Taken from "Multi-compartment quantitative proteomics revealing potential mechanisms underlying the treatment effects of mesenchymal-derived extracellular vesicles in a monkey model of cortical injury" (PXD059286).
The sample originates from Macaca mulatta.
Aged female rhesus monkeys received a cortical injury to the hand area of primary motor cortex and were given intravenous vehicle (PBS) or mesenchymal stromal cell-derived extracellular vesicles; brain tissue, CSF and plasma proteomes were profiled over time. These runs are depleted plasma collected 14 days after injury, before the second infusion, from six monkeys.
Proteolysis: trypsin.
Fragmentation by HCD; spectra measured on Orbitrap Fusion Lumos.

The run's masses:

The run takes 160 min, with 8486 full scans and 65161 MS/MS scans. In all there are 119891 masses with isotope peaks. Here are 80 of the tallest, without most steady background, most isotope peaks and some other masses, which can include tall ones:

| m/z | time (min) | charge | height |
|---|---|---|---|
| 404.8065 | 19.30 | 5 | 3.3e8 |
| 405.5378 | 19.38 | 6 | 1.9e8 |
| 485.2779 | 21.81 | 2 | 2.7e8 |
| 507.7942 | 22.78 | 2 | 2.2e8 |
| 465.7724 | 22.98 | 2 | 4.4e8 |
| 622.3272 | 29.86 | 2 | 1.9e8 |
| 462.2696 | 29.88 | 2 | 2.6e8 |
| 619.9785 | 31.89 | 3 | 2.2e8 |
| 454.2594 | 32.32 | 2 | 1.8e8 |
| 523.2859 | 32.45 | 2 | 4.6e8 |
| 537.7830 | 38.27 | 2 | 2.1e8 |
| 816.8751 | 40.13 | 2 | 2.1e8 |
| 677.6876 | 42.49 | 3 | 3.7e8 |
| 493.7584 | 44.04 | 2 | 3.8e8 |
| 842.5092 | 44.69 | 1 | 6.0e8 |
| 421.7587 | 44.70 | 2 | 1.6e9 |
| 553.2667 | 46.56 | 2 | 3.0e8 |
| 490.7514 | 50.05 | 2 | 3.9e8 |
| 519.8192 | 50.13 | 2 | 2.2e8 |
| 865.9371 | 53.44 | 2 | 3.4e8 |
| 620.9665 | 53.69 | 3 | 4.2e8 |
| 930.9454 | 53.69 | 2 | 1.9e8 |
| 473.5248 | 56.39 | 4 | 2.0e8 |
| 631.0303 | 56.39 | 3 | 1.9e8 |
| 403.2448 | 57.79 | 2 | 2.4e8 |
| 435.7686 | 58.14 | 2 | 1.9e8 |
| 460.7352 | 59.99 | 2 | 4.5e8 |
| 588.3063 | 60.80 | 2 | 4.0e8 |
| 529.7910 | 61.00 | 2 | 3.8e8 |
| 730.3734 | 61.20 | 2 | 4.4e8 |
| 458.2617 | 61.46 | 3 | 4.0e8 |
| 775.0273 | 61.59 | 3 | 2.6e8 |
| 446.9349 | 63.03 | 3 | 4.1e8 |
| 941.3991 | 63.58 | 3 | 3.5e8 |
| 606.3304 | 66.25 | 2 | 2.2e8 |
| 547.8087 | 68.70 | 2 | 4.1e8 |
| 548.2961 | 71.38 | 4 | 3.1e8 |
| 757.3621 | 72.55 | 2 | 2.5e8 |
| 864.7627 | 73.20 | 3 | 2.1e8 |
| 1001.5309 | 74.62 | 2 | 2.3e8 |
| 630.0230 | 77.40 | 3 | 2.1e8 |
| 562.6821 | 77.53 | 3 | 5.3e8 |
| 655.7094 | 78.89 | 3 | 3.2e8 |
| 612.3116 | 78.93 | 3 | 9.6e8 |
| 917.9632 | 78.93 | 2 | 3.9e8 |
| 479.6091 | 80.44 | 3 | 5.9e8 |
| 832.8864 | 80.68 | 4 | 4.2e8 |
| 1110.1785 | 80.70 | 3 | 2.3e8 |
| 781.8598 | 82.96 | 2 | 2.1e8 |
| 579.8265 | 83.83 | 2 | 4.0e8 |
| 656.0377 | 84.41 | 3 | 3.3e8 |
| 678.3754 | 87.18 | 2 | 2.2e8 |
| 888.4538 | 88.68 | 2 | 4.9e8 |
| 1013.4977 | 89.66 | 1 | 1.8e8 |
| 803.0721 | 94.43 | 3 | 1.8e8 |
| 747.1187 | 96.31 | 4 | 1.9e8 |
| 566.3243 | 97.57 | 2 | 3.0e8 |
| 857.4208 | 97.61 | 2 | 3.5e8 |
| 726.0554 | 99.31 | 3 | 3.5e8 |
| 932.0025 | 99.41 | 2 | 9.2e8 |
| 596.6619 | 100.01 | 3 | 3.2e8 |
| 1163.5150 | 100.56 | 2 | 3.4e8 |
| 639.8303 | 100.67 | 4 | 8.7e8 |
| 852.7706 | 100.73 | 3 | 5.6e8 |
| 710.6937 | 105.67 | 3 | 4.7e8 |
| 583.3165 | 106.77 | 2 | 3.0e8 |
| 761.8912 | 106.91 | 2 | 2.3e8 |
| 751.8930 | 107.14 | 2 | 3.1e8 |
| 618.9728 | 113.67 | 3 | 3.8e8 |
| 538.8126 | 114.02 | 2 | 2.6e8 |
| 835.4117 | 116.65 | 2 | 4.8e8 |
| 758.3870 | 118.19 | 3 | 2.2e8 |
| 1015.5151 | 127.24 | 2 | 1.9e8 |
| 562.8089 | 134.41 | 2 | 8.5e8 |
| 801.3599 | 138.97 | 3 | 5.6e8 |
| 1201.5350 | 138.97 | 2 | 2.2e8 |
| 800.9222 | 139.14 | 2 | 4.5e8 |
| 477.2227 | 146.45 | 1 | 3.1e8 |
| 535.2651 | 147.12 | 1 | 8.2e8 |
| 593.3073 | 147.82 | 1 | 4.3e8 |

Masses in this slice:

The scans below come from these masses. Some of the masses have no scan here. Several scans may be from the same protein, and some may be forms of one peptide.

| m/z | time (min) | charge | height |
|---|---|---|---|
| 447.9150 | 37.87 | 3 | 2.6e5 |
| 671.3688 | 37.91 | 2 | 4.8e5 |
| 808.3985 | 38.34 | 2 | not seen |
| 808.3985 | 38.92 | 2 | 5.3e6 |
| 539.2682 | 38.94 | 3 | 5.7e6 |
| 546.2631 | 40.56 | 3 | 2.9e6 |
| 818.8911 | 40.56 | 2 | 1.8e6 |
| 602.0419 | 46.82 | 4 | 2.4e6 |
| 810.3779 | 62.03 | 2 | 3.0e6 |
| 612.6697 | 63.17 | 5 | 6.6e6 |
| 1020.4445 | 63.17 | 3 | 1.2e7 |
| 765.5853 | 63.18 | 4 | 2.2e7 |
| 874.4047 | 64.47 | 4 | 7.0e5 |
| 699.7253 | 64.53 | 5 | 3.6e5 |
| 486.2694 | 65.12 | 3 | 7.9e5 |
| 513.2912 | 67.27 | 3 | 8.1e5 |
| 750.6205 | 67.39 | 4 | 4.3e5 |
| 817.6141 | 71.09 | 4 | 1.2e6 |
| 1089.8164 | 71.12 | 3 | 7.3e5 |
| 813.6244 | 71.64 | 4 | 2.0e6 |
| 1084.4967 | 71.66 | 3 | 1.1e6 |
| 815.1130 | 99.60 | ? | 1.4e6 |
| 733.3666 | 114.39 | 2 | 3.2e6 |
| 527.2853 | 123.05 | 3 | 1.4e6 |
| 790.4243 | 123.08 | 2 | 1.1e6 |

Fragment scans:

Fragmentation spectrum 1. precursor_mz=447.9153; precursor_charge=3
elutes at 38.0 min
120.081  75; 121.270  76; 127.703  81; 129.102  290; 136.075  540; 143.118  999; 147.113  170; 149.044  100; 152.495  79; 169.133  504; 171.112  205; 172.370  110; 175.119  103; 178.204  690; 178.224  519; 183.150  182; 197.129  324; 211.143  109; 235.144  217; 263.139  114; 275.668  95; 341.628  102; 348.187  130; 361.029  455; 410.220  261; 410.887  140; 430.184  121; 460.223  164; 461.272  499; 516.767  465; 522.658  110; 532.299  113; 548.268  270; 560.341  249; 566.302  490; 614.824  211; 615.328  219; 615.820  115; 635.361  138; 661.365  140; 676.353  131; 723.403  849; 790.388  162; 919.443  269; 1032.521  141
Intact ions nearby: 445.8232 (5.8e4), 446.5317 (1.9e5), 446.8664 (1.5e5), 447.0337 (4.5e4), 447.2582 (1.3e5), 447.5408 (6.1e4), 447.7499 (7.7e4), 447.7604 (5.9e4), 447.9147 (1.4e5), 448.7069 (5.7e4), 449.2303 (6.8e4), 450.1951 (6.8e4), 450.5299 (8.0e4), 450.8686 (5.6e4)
Best hit: LPVIENKVC(+57.02)NR, probability 99%
Protein: Plasminogen (PLG, P12545)
Assignments:
ion	m/z
y(1)	175.12
a(2)	183.15
b(2)	211.14
y(10)+++	410.22
y(7)++	460.22
y(8)++	516.77
y(4)	548.27
y(9)++	566.30
y(10)++	614.82
y(10)++ isotope	615.33
y(5)	676.35
y(6)	790.39
y(7)	919.44
y(8)	1032.52

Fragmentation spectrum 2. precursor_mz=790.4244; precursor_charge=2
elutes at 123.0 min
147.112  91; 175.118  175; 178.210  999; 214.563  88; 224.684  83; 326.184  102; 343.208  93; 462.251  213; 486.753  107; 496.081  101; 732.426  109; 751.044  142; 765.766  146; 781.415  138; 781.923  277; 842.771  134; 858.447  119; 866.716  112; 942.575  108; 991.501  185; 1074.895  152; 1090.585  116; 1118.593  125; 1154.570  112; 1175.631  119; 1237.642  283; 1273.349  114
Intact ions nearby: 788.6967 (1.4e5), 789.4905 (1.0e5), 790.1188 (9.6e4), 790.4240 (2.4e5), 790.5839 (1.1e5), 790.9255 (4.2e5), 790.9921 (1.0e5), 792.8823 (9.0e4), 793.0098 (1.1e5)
Best hit: VSRFVTWIEGVMR, probability 99%
Protein: Plasminogen (PLG, P12545)
Assignments:
ion	m/z
y(1)	175.12
b(3)-NH3	326.18
b(3)	343.21
y(4)	462.25
precursor-H2O++	781.42
precursor-NH3++	781.92
b(7)-H2O	858.45
y(8)	991.50
y(9)	1090.59
b(9)	1118.59
b(10)	1175.63
y(10)	1237.64

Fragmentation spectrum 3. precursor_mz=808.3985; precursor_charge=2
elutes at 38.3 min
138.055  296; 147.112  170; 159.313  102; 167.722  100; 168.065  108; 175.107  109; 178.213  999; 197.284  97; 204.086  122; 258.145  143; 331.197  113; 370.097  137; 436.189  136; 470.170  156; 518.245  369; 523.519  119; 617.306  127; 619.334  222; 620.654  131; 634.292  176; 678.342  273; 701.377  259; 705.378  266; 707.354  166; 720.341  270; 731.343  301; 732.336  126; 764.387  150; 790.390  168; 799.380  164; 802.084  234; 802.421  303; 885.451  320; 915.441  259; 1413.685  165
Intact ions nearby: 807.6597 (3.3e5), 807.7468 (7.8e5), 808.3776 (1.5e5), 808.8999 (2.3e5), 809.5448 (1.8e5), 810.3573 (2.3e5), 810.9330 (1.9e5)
Best hit: TTGVWRPSPPTC(+57.02)EK, probability 90%
Protein: C4b-binding protein alpha chain (EGK_01711, G7MEQ0)
Assignments:
ion	m/z
y(1)	147.11
a(2)	175.11
y(2)-H2O	258.15
y(3)	436.19
y(5)	634.29
b(6)	701.38
y(12)++	707.35
y(6)	731.34
precursor-H2O++	799.38
b(8)	885.45
y(8)	915.44
y(12)	1413.69

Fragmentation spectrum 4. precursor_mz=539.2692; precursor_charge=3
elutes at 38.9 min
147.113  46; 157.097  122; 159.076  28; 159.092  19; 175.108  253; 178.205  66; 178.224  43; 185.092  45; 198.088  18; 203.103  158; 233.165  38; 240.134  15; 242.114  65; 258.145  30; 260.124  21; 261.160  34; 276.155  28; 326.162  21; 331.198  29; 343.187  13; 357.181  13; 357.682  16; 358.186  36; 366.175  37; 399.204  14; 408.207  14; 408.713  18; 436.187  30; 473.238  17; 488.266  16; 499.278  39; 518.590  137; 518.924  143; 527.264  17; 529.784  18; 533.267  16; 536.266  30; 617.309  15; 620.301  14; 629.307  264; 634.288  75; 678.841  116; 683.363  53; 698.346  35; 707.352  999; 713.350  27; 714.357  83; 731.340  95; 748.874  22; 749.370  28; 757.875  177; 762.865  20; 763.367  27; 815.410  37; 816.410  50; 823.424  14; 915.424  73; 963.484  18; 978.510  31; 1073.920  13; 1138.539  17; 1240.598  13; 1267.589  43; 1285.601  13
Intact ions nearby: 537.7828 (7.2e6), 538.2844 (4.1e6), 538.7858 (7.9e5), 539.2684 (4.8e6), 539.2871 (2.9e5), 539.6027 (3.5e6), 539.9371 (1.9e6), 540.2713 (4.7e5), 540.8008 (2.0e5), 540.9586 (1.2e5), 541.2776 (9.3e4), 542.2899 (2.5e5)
Same neutral mass as scan 3, at another charge. The peaks in common include scan 3's y(1), y(3), y(5), y(6), y(8) and y(12)++.
Best hit: TTGVWRPSPPTC(+57.02)EK, probability 99%
Protein: C4b-binding protein alpha chain (EGK_01711, G7MEQ0)
Assignments:
ion	m/z
y(1)	147.11
int. GV	157.10
int. TG	159.08
immonium W	159.09
a(2)	175.11
b(2)-H2O	185.09
b(2)	203.10
b(3)-H2O	242.11
y(2)-H2O	258.15
b(3)	260.12
y(2)	276.16
int. WR	343.19
y(6)++	366.18
y(3)	436.19
int. GVWR	499.28
b(5)-H2O	527.26
precursor-H2O+++	533.27
y(9)++	536.27
y(10)-H2O++	620.30
y(10)++	629.31
y(5)	634.29
y(11)++	678.84
b(6)-H2O	683.36
y(12)-H2O++	698.35
y(12)++	707.35
y(6)	731.34
y(13)-H2O++	748.87
y(13)-H2O++ isotope	749.37
y(13)++	757.88
y(8)	915.42

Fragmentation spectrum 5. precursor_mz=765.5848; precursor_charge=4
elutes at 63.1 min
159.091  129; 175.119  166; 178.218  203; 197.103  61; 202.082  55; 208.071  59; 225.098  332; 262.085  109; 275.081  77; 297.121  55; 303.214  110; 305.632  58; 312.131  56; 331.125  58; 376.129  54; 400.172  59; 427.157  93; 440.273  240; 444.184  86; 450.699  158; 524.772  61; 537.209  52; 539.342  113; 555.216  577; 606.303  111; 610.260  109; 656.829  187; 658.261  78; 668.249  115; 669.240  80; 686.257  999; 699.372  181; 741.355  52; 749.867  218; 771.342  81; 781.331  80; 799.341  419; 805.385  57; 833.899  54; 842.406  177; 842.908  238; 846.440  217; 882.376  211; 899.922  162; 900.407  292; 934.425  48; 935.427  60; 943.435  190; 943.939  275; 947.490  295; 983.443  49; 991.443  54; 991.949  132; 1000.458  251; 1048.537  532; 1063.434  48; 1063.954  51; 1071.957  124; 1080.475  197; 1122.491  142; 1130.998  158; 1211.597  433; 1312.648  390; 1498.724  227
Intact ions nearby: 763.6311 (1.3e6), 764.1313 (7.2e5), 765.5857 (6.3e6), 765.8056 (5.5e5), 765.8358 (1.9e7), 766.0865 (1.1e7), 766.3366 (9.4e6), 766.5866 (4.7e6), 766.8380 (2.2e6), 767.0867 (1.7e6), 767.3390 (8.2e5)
Best hit: SHSDQMLTC(+57.02)NSDGQWTYTTFC(+57.02)VHKR, probability 99%
Protein: C4b-binding protein alpha chain (EGK_01711, G7MEQ0)
Assignments:
ion	m/z
immonium W	159.09
y(1)	175.12
a(2)	197.10
int. NS	202.08
b(2)	225.10
int. TC(+57.02)	262.09
int. C(+57.02)N	275.08
y(2)	303.21
b(3)	312.13
int. SDQ	331.13
int. TC(+57.02)N	376.13
b(7)++	400.17
b(4)	427.16
y(3)	440.27
b(8)++	450.70
y(8)++	524.77
b(5)-H2O	537.21
y(4)	539.34
b(5)	555.22
y(9)++	606.30
y(10)++	656.83
a(6)	658.26
b(6)-H2O	668.25
b(6)	686.26
y(5)	699.37
y(11)-NH3++	741.36
y(11)++	749.87
a(7)	771.34
b(7)-H2O	781.33
b(7)	799.34
y(12)-NH3++	805.39
y(13)-NH3++	833.90
y(13)++	842.41
y(13)++ isotope	842.91
y(6)	846.44
b(8)-H2O	882.38
y(14)++	899.92
y(15)-H2O++	934.43
y(15)++	943.44
y(15)++ isotope	943.94
y(7)	947.49
y(24)+++	991.44
y(16)-NH3++	991.95
y(16)++	1000.46
y(8)	1048.54
y(17)-NH3++	1071.96
y(17)++	1080.48
y(18)-NH3++	1122.49
y(18)++	1131.00
y(9)	1211.60
y(10)	1312.65
y(11)	1498.72

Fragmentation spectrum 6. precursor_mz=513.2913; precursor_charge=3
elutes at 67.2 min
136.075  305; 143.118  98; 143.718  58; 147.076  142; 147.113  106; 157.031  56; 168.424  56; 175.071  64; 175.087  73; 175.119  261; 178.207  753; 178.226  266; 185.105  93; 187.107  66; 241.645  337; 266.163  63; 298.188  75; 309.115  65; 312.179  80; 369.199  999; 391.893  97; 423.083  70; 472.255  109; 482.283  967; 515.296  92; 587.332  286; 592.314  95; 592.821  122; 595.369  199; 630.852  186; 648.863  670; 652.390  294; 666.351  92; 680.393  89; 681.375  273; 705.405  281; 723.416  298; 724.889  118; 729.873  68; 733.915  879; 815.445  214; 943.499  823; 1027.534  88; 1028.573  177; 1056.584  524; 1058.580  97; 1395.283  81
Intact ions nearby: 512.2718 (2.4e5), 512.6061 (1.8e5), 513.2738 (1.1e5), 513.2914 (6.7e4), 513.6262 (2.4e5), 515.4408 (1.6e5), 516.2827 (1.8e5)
Best hit: AGLLRPDYGLLGHR, probability 75%
Assignments:
ion	m/z
immonium Y	136.08
y(1)	175.12
y(3)++	185.11
y(4)++	241.65
y(5)++	298.19
y(2)	312.18
y(3)	369.20
b(9)++	472.26
y(4)	482.28
y(5)	595.37
y(11)++	648.86
y(6)	652.39
y(12)++	705.41
b(7)	723.42
y(13)++	733.92
y(7)	815.45
b(9)	943.50
y(9)	1027.53
b(10)	1056.58

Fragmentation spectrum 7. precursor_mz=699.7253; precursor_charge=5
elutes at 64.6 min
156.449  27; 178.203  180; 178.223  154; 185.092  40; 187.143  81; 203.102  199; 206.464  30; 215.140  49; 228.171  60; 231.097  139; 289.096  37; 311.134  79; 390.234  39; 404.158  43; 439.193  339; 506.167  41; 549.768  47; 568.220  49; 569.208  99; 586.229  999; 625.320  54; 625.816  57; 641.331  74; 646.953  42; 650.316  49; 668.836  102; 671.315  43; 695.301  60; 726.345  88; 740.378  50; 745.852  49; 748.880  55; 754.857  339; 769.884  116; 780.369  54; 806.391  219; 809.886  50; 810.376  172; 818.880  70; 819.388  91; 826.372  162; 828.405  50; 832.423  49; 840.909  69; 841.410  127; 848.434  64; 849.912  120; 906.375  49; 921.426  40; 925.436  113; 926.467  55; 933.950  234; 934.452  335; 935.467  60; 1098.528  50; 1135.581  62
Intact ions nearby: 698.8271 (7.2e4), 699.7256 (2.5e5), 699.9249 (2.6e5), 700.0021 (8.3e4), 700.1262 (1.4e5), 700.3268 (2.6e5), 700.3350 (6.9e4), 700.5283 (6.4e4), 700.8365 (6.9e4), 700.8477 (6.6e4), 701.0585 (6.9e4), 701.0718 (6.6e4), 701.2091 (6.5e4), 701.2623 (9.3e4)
Best hit: VKTTELC(+57.02)AGHLAGGTDSC(+57.02)QGDSGGPLVC(+57.02)FEKDK, probability 90%
Protein: Plasminogen (PLG, P12545)
Assignments:
ion	m/z
b(2)	228.17
int. C(+57.02)AG	289.10
y(3)	390.23
y(11)++	625.32
y(11)++ isotope	625.82
b(12)++	641.33
y(12)++	668.84
y(13)++	726.35
b(15)-NH3++	740.38
y(14)-H2O++	745.85
b(15)++	748.88
y(14)++	754.86
b(16)++	806.39
y(15)-H2O++	809.89
y(15)-NH3++	810.38
y(15)++	818.88
y(15)++ isotope	819.39
y(6)	826.37
b(7)	832.42
b(17)-H2O++	840.91
b(17)-NH3++	841.41
b(17)++	849.91
b(18)-NH3++	921.43
y(7)	925.44
y(9)	1135.58

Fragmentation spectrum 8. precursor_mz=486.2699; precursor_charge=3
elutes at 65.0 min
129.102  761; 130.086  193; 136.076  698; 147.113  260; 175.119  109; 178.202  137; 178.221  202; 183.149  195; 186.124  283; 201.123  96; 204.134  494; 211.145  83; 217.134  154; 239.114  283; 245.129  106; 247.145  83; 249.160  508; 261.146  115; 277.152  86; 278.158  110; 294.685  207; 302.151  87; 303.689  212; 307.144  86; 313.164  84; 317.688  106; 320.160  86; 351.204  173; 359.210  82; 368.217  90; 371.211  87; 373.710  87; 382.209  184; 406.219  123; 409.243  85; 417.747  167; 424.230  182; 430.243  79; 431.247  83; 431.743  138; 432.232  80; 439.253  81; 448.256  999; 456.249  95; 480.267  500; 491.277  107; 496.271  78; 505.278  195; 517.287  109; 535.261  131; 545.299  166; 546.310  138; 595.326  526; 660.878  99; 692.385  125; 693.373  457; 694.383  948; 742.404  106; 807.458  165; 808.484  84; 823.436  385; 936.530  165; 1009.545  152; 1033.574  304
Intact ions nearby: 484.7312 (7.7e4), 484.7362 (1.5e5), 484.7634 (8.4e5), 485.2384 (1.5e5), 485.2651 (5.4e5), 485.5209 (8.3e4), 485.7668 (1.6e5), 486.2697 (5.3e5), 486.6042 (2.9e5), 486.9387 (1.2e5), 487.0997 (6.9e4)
Best hit: HTGKPLEVFPFGK, probability 99%
Protein: Complement C3b/C4b receptor 1 (Knops blood group) (CR1, F7GSU0)
Assignments:
ion	m/z
y(1)-H2O	129.10
y(1)-NH3	130.09
y(1)	147.11
int. PL-CO	183.15
y(2)-H2O	186.12
y(2)	204.13
int. PL	211.15
int. FP-CO	217.13
b(2)	239.11
int. FP	245.13
int. VF	247.15
b(5)++	261.15
int. PFG	302.15
b(6)++	317.69
y(3)	351.20
b(7)++	382.21
b(4)-H2O	406.22
b(4)	424.23
y(4)-H2O	430.24
b(8)++	431.74
int. PLEV	439.25
y(4)	448.26
precursor-H2O+++	480.27
b(9)-H2O++	496.27
b(9)++	505.28
y(9)++	517.29
y(5)	595.33
y(7)	823.44
b(9)	1009.55
y(9)	1033.57

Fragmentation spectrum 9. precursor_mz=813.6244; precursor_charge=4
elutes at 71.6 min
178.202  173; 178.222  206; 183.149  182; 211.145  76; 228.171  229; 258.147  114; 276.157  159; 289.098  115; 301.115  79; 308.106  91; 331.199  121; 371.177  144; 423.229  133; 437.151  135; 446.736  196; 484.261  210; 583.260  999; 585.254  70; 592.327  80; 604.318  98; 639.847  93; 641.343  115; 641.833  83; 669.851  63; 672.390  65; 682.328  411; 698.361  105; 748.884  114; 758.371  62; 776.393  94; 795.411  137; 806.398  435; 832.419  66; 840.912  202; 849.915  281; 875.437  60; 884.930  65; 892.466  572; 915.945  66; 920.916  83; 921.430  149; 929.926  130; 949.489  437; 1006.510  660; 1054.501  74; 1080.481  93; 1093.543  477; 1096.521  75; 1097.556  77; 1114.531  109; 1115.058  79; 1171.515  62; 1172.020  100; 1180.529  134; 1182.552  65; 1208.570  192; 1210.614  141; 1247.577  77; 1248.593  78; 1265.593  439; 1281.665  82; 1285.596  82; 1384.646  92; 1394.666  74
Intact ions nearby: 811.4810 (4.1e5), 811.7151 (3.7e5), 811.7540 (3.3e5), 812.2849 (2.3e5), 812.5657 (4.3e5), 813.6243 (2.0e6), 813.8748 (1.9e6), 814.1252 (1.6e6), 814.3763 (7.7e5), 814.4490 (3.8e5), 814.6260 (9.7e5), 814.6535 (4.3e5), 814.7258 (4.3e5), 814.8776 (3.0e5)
Compared with scan 7, this peptide measures about 243.12 Da lighter. The peaks in common include that scan's b(2), b(12)++, b(15)++, b(16)++ and b(17)++. Moved by the same mass: scan 7's y(6) to 583.26 (y(4) here), y(7) to 682.33 (y(5) here), y(9) to 892.47 (y(7) here).
Best hit: VKTTELC(+57.02)AGHLAGGTDSC(+57.02)QGDSGGPLVC(+57.02)FEK, probability 99%
Protein: Plasminogen (PLG, P12545)
Assignments:
ion	m/z
b(2)-NH3	211.15
b(2)	228.17
y(2)-H2O	258.15
y(2)	276.16
int. C(+57.02)Q	289.10
int. QGD	301.12
int. C(+57.02)F	308.11
int. KTT	331.20
y(3)	423.23
int. C(+57.02)FE	437.15
y(7)++	446.74
y(4)	583.26
b(12)++	641.34
b(13)++	669.85
b(6)	672.39
y(5)	682.33
b(14)++	698.36
b(15)++	748.88
y(6)	795.41
b(16)++	806.40
b(17)-H2O++	840.91
b(17)++	849.92
y(7)-NH3	875.44
y(7)	892.47
b(18)-H2O++	920.92
b(18)++	929.93
y(8)	949.49
y(9)	1006.51
y(10)	1093.54
b(10)	1097.56
b(24)-H2O++	1171.52
b(24)-NH3++	1172.02
b(24)++	1180.53
y(11)	1208.57
y(12)-H2O	1247.58
y(12)	1265.59
b(12)	1281.67
b(26)++	1285.60

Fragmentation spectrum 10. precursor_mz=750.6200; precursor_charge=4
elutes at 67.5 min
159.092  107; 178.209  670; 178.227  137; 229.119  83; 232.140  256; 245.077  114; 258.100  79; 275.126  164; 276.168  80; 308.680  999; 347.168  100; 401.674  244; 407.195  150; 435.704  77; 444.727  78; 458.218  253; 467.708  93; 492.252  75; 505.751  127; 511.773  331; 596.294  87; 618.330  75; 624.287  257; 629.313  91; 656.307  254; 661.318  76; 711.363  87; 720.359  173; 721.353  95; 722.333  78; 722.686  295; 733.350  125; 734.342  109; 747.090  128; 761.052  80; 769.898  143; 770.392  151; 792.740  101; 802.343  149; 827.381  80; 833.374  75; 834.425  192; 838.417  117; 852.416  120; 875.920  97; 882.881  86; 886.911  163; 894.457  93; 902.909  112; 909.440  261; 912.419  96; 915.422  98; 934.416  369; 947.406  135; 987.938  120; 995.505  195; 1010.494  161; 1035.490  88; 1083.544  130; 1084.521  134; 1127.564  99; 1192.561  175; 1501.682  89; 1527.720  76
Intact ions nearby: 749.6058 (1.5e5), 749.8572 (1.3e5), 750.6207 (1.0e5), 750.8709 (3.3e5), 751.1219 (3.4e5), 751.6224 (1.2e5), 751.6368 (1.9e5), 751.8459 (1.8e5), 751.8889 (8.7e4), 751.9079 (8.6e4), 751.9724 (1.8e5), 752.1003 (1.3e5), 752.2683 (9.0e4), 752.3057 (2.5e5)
Best hit: GVGWSHPLPQC(+57.02)EIVKC(+57.02)EPPPDIRN(+0.98)GR, probability 90%
Protein: C4b-binding protein alpha chain (EGK_01711, G7MEQ0)
Assignments:
ion	m/z
immonium W	159.09
y(2)	232.14
y(5)++	308.68
y(3)	347.17
int. PPPD	407.20
y(9)++	511.77
a(6)	596.29
b(6)	624.29
y(11)++	656.31
y(12)++	720.36
y(18)+++	722.69
y(13)++	769.90
b(8)	834.43
y(21)+++	838.42
b(21)++	1192.56

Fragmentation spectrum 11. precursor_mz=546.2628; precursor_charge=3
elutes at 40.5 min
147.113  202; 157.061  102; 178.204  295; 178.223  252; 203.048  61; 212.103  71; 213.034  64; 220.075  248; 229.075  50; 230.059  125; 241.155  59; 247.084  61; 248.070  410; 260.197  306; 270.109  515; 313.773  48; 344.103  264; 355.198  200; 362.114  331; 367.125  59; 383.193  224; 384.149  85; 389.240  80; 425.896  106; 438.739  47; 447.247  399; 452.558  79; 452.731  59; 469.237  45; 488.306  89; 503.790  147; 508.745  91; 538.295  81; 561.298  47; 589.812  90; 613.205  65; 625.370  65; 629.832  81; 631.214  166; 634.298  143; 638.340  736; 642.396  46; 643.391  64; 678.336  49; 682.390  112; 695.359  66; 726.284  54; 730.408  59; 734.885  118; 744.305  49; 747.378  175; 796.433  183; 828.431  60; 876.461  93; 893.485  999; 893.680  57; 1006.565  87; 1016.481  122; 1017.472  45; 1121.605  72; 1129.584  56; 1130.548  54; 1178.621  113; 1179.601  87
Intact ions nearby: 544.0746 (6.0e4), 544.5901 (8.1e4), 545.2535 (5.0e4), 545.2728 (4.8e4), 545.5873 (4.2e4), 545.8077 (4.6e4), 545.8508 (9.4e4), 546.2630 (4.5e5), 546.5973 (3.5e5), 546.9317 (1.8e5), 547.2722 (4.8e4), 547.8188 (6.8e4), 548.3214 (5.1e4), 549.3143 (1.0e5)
Best hit: C(+57.02)SNPGDLPNGHVEIK, probability 99%
Protein: C4b-binding protein alpha chain (EGK_01711, G7MEQ0)
Assignments:
ion	m/z
y(1)	147.11
int. NP	212.10
a(2)	220.08
b(2)-H2O	230.06
b(2)	248.07
y(2)	260.20
int. PGD	270.11
b(3)-H2O	344.10
b(3)	362.11
int. PGDL	383.19
int. NPGD	384.15
y(3)	389.24
y(12)+++	425.90
y(8)-NH3++	438.74
y(8)++	447.25
y(4)	488.31
y(9)++	503.79
y(10)++	561.30
y(11)++	589.81
b(6)-H2O	613.21
y(5)	625.37
y(12)-NH3++	629.83
b(6)	631.21
int. PNGHVE	634.30
y(12)++	638.34
y(6)	682.39
y(13)++	695.36
b(7)-H2O	726.28
b(7)	744.31
y(7)	796.43
y(8)-NH3	876.46
y(8)	893.49
y(9)	1006.57
y(10)	1121.61
y(11)	1178.62

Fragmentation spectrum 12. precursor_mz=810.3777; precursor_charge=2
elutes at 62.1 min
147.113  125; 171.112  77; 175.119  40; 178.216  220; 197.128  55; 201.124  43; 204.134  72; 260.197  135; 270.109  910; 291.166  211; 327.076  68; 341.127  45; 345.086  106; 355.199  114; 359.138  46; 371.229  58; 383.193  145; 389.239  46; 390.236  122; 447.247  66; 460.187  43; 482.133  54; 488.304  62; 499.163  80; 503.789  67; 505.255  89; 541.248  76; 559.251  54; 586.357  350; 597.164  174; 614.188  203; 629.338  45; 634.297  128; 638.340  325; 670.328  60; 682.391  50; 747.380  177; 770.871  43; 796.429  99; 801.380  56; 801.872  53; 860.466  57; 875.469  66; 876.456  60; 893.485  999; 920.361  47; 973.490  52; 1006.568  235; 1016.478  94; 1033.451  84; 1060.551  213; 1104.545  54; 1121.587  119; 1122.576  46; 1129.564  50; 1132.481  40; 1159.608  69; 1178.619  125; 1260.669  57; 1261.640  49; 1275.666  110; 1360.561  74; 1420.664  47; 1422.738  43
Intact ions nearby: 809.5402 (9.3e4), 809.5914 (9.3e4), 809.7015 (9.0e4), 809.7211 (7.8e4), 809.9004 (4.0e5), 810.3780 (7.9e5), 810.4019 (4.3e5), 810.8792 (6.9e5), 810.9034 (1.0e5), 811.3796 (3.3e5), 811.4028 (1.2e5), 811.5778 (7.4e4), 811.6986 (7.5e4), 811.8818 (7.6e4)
Relative to scan 11, the neutral mass is about 17.03 Da lighter. Recurring here: scan 11's y(7), y(8), y(8)++, y(9), y(9)++, y(10), y(11) and y(12)++. Moved by the same mass: that scan's b(3) to 345.09, b(6) to 614.19.
Best hit: C(+57.02)SN(-17.03)PGDLPNGHVEIK, probability 75%
Protein: C4b-binding protein alpha chain (EGK_01711, G7MEQ0), if the peptide is right
Assignments:
ion	m/z
y(1)	147.11
y(2)	260.20
int. PGD	270.11
b(3)-H2O	327.08
b(3)	345.09
y(3)-H2O	371.23
int. PGDL	383.19
y(3)	389.24
y(8)++	447.25
b(5)-NH3	482.13
y(4)	488.30
b(5)	499.16
y(9)++	503.79
int. PNGHV	505.26
b(6)-NH3	597.16
b(6)	614.19
y(12)-H2O++	629.34
int. PNGHVE	634.30
y(12)++	638.34
y(6)	682.39
y(7)	796.43
precursor-H2O++	801.38
precursor-NH3++	801.87
y(8)-H2O	875.47
y(8)-NH3	876.46
y(8)	893.49
b(9)-H2O	920.36
y(9)	1006.57
y(10)	1121.59
y(11)	1178.62
y(12)	1275.67
b(13)	1360.56

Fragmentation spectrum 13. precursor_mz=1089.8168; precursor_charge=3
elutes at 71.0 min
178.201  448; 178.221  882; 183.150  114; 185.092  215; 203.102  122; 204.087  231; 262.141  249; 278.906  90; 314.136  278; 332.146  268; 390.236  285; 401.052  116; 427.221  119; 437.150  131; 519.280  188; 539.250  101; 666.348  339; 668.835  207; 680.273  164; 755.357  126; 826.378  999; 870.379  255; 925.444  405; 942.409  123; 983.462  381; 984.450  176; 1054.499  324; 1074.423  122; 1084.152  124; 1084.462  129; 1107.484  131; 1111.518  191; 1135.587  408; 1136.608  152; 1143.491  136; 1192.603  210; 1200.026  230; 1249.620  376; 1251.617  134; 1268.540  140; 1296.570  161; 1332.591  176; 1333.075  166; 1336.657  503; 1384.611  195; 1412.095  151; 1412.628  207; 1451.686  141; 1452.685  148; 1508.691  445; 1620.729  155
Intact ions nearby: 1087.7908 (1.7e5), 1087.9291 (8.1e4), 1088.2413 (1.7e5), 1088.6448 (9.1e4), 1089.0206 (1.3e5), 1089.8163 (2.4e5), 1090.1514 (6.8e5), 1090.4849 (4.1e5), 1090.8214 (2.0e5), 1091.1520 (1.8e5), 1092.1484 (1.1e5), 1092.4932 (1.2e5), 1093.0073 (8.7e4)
Compared with scan 7, the neutral mass is about 227.16 Da lighter. Shared peaks include that scan's y(3), y(6), y(7), y(9) and y(12)++.
Best hit: TTELC(+57.02)AGHLAGGTDSC(+57.02)QGDSGGPLVC(+57.02)FEKDK, probability 99%
Protein: Plasminogen (PLG, P12545)
Assignments:
ion	m/z
b(2)-H2O	185.09
b(2)	203.10
y(2)	262.14
b(3)-H2O	314.14
b(3)	332.15
y(3)	390.24
b(4)-H2O	427.22
int. C(+57.02)FE	437.15
y(4)	519.28
y(5)	666.35
y(12)++	668.84
y(6)	826.38
b(8)	870.38
y(7)	925.44
y(17)++	942.41
b(9)	983.46
b(10)	1054.50
precursor-NH3+++	1084.15
y(21)++	1107.48
b(11)	1111.52
y(9)	1135.59
y(10)	1192.60
y(11)	1249.62
y(25)++	1296.57
y(12)	1336.66
b(14)	1384.61
y(27)++	1412.10
y(13)	1451.69
y(13) isotope	1452.69
y(14)	1508.69

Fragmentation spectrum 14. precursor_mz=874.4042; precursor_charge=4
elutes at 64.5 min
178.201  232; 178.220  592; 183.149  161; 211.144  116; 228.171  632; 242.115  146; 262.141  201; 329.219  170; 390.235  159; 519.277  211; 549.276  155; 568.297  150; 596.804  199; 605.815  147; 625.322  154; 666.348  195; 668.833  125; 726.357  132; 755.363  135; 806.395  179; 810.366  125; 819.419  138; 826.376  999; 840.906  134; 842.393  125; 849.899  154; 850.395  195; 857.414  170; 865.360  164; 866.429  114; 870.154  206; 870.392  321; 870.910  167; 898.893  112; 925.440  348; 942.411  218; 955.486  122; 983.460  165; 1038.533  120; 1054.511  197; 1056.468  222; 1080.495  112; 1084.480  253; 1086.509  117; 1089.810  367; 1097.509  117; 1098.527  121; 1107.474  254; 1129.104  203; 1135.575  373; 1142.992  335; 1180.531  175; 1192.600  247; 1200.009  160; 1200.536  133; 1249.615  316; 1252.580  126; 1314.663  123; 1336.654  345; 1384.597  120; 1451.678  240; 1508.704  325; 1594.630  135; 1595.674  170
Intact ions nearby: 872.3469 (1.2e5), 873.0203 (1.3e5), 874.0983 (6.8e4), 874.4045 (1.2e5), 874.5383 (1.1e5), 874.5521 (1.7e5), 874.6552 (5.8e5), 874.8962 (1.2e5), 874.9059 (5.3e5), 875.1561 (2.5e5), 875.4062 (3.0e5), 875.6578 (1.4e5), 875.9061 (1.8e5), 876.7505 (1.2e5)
The same neutral mass as scan 7, in a different charge state and at about the same time. Recurring here: that scan's b(17)++, y(3), y(6), y(7), y(9), y(11)++, y(12)++ and y(13)++.
Best hit: VKTTELC(+57.02)AGHLAGGTDSC(+57.02)QGDSGGPLVC(+57.02)FEKDK, probability 99%
Protein: Plasminogen (PLG, P12545)
Assignments:
ion	m/z
b(2)-NH3	211.14
b(2)	228.17
y(2)	262.14
b(3)	329.22
y(3)	390.24
y(4)	519.28
b(10)++	549.28
y(9)++	568.30
y(10)++	596.80
b(11)++	605.82
y(11)++	625.32
y(5)	666.35
y(12)++	668.83
y(13)++	726.36
b(16)++	806.40
y(15)-NH3++	810.37
y(6)	826.38
b(17)-H2O++	840.91
b(17)++	849.90
b(17)++ isotope	850.40
precursor-NH3++++	870.15
y(16)++	898.89
y(7)	925.44
y(17)++	942.41
y(8)	1038.53
b(10)-NH3	1080.50
y(31)+++	1089.81
y(21)++	1107.47
y(9)	1135.58
y(22)++	1142.99
b(24)++	1180.53
y(10)	1192.60
y(11)	1249.62
y(12)	1336.65
y(13)	1451.68
y(14)	1508.70

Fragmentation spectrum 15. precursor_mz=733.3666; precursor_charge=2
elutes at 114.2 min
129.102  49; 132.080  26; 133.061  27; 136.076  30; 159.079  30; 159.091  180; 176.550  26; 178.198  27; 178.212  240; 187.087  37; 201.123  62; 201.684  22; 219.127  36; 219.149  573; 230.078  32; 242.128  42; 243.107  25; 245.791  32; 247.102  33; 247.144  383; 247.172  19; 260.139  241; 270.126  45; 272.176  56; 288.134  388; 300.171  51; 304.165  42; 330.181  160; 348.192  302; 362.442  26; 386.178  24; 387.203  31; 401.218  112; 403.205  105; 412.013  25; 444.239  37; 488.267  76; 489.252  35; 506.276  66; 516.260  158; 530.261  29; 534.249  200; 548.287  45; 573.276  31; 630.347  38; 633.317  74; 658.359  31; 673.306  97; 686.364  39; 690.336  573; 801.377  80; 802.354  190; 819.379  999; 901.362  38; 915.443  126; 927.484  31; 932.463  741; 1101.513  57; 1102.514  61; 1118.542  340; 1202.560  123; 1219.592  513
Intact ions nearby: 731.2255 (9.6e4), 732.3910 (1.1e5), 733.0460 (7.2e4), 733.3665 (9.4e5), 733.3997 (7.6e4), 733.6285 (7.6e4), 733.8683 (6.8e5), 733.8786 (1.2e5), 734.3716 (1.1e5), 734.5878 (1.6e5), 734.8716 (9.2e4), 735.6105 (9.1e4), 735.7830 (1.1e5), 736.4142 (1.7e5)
Best hit: FVTWIEGVMRNN, probability 99%
Protein: Plasminogen (PLG, P12545) (or a close relative)
Assignments:
ion	m/z
y(1)	133.06
immonium W	159.09
int. VT	201.12
a(2)	219.15
y(2)-NH3	230.08
y(2)	247.10
b(2)	247.14
int. TW-CO	260.14
int. TW-H2O	270.13
int. WI-CO	272.18
int. TW	288.13
int. WI	300.17
b(3)-H2O	330.18
b(3)	348.19
y(3)-NH3	386.18
int. VTW	387.20
int. TWI	401.22
y(3)	403.21
int. GVMR	444.24
b(4)-H2O	516.26
int. TWIE	530.26
y(4)	534.25
y(5)	633.32
y(6)-NH3	673.31
y(6)	690.34
y(7)-H2O	801.38
y(7)-NH3	802.35
y(7)	819.38
y(8)-NH3	915.44
y(8)	932.46
y(9)-NH3	1101.51
y(9)-NH3 isotope	1102.51
y(9)	1118.54
y(10)-NH3	1202.56
y(10)	1219.59

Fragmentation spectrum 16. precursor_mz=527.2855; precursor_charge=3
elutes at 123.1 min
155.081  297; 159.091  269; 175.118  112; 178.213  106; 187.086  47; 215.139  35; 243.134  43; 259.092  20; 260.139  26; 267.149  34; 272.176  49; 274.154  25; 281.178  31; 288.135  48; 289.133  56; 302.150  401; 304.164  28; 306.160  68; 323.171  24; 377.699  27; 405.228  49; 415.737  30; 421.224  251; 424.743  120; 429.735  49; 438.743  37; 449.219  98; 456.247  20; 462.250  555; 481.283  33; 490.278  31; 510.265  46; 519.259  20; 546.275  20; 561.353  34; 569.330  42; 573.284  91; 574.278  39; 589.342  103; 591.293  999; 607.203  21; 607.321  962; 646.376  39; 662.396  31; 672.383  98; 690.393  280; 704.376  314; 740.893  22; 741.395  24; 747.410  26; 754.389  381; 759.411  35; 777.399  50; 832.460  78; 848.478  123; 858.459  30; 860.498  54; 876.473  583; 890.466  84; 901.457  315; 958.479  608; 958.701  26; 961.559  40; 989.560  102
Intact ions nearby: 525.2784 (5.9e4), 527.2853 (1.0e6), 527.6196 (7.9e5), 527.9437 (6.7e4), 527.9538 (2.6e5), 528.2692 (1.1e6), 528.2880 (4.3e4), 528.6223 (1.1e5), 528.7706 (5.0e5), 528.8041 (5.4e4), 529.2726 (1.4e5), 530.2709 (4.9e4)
Best hit: VSRFVTWIEGVMR, probability 99%
Protein: Plasminogen (PLG, P12545)
Assignments:
ion	m/z
immonium W	159.09
y(1)	175.12
int. IE-CO	215.14
int. IE	243.13
int. TW-CO	260.14
int. TW	288.14
y(2)-NH3	289.13
y(2)	306.16
y(3)	405.23
b(7)-H2O++	429.74
b(7)++	438.74
y(4)	462.25
b(4)	490.28
a(5)	561.35
y(5)-H2O	573.28
b(5)	589.34
y(5)	591.29
a(6)	662.40
b(6)-H2O	672.38
b(6)	690.39
y(6)	704.38
y(12)++	740.89
y(12)++ isotope	741.40
a(7)	848.48
b(7)-H2O	858.46
b(7)	876.47
a(8)	961.56
b(8)	989.56

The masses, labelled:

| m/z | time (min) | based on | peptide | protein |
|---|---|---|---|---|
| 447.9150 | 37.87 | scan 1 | LPVIENKVC(+57.02)NR | PLG |
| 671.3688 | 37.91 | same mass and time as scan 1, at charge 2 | LPVIENKVC(+57.02)NR | PLG |
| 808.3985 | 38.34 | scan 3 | TTGVWRPSPPTC(+57.02)EK | C4b-binding protein alpha chain (G7MEQ0) |
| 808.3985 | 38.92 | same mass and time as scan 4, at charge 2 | TTGVWRPSPPTC(+57.02)EK | C4b-binding protein alpha chain (G7MEQ0) |
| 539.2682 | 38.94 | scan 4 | TTGVWRPSPPTC(+57.02)EK | C4b-binding protein alpha chain (G7MEQ0) |
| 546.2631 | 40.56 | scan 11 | C(+57.02)SNPGDLPNGHVEIK | C4b-binding protein alpha chain (G7MEQ0) |
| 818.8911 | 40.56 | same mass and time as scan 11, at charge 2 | C(+57.02)SNPGDLPNGHVEIK | C4b-binding protein alpha chain (G7MEQ0) |
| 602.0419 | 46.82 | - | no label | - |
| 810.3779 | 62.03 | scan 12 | C(+57.02)SN(-17.03)PGDLPNGHVEIK (uncertain) | C4b-binding protein alpha chain (G7MEQ0), if the peptide is right |
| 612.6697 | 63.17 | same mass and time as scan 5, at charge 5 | SHSDQMLTC(+57.02)NSDGQWTYTTFC(+57.02)VHKR | C4b-binding protein alpha chain (G7MEQ0) |
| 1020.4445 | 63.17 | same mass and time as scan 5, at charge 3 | SHSDQMLTC(+57.02)NSDGQWTYTTFC(+57.02)VHKR | C4b-binding protein alpha chain (G7MEQ0) |
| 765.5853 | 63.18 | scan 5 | SHSDQMLTC(+57.02)NSDGQWTYTTFC(+57.02)VHKR | C4b-binding protein alpha chain (G7MEQ0) |
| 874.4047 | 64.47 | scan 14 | VKTTELC(+57.02)AGHLAGGTDSC(+57.02)QGDSGGPLVC(+57.02)FEKDK | PLG |
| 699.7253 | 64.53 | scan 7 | VKTTELC(+57.02)AGHLAGGTDSC(+57.02)QGDSGGPLVC(+57.02)FEKDK | PLG |
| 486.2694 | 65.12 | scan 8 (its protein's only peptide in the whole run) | HTGKPLEVFPFGK | CR1 (rests on one peptide) |
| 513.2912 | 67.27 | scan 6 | AGLLRPDYGLLGHR (uncertain) | - |
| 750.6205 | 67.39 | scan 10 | GVGWSHPLPQC(+57.02)EIVKC(+57.02)EPPPDIRN(+0.98)GR | C4b-binding protein alpha chain (G7MEQ0) |
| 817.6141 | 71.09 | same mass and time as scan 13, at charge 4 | TTELC(+57.02)AGHLAGGTDSC(+57.02)QGDSGGPLVC(+57.02)FEKDK | PLG |
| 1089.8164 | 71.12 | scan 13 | TTELC(+57.02)AGHLAGGTDSC(+57.02)QGDSGGPLVC(+57.02)FEKDK | PLG |
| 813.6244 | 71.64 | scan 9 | VKTTELC(+57.02)AGHLAGGTDSC(+57.02)QGDSGGPLVC(+57.02)FEK | PLG |
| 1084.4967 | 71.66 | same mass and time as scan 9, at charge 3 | VKTTELC(+57.02)AGHLAGGTDSC(+57.02)QGDSGGPLVC(+57.02)FEK | PLG |
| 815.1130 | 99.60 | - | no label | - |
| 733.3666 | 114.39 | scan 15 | FVTWIEGVMRNN | PLG (or a close relative) |
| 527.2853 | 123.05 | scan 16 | VSRFVTWIEGVMR | PLG |
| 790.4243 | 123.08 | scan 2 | VSRFVTWIEGVMR | PLG |

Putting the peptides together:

- Scans 1, 2, 7, 9, 13, 14, 15 and 16: 6 peptides of Plasminogen (PLG, P12545). These scans cover residues 721-731, 739-771 and 796-810 of its 810 residues. 1 of the peptides could also come from a close relative.
- Scans 3, 4, 5, 10 and 11: 4 peptides of C4b-binding protein alpha chain (EGK_01711, G7MEQ0). These scans cover residues 161-200, 233-258 and 296-309 of its 670 residues. Scan 12 may belong here too.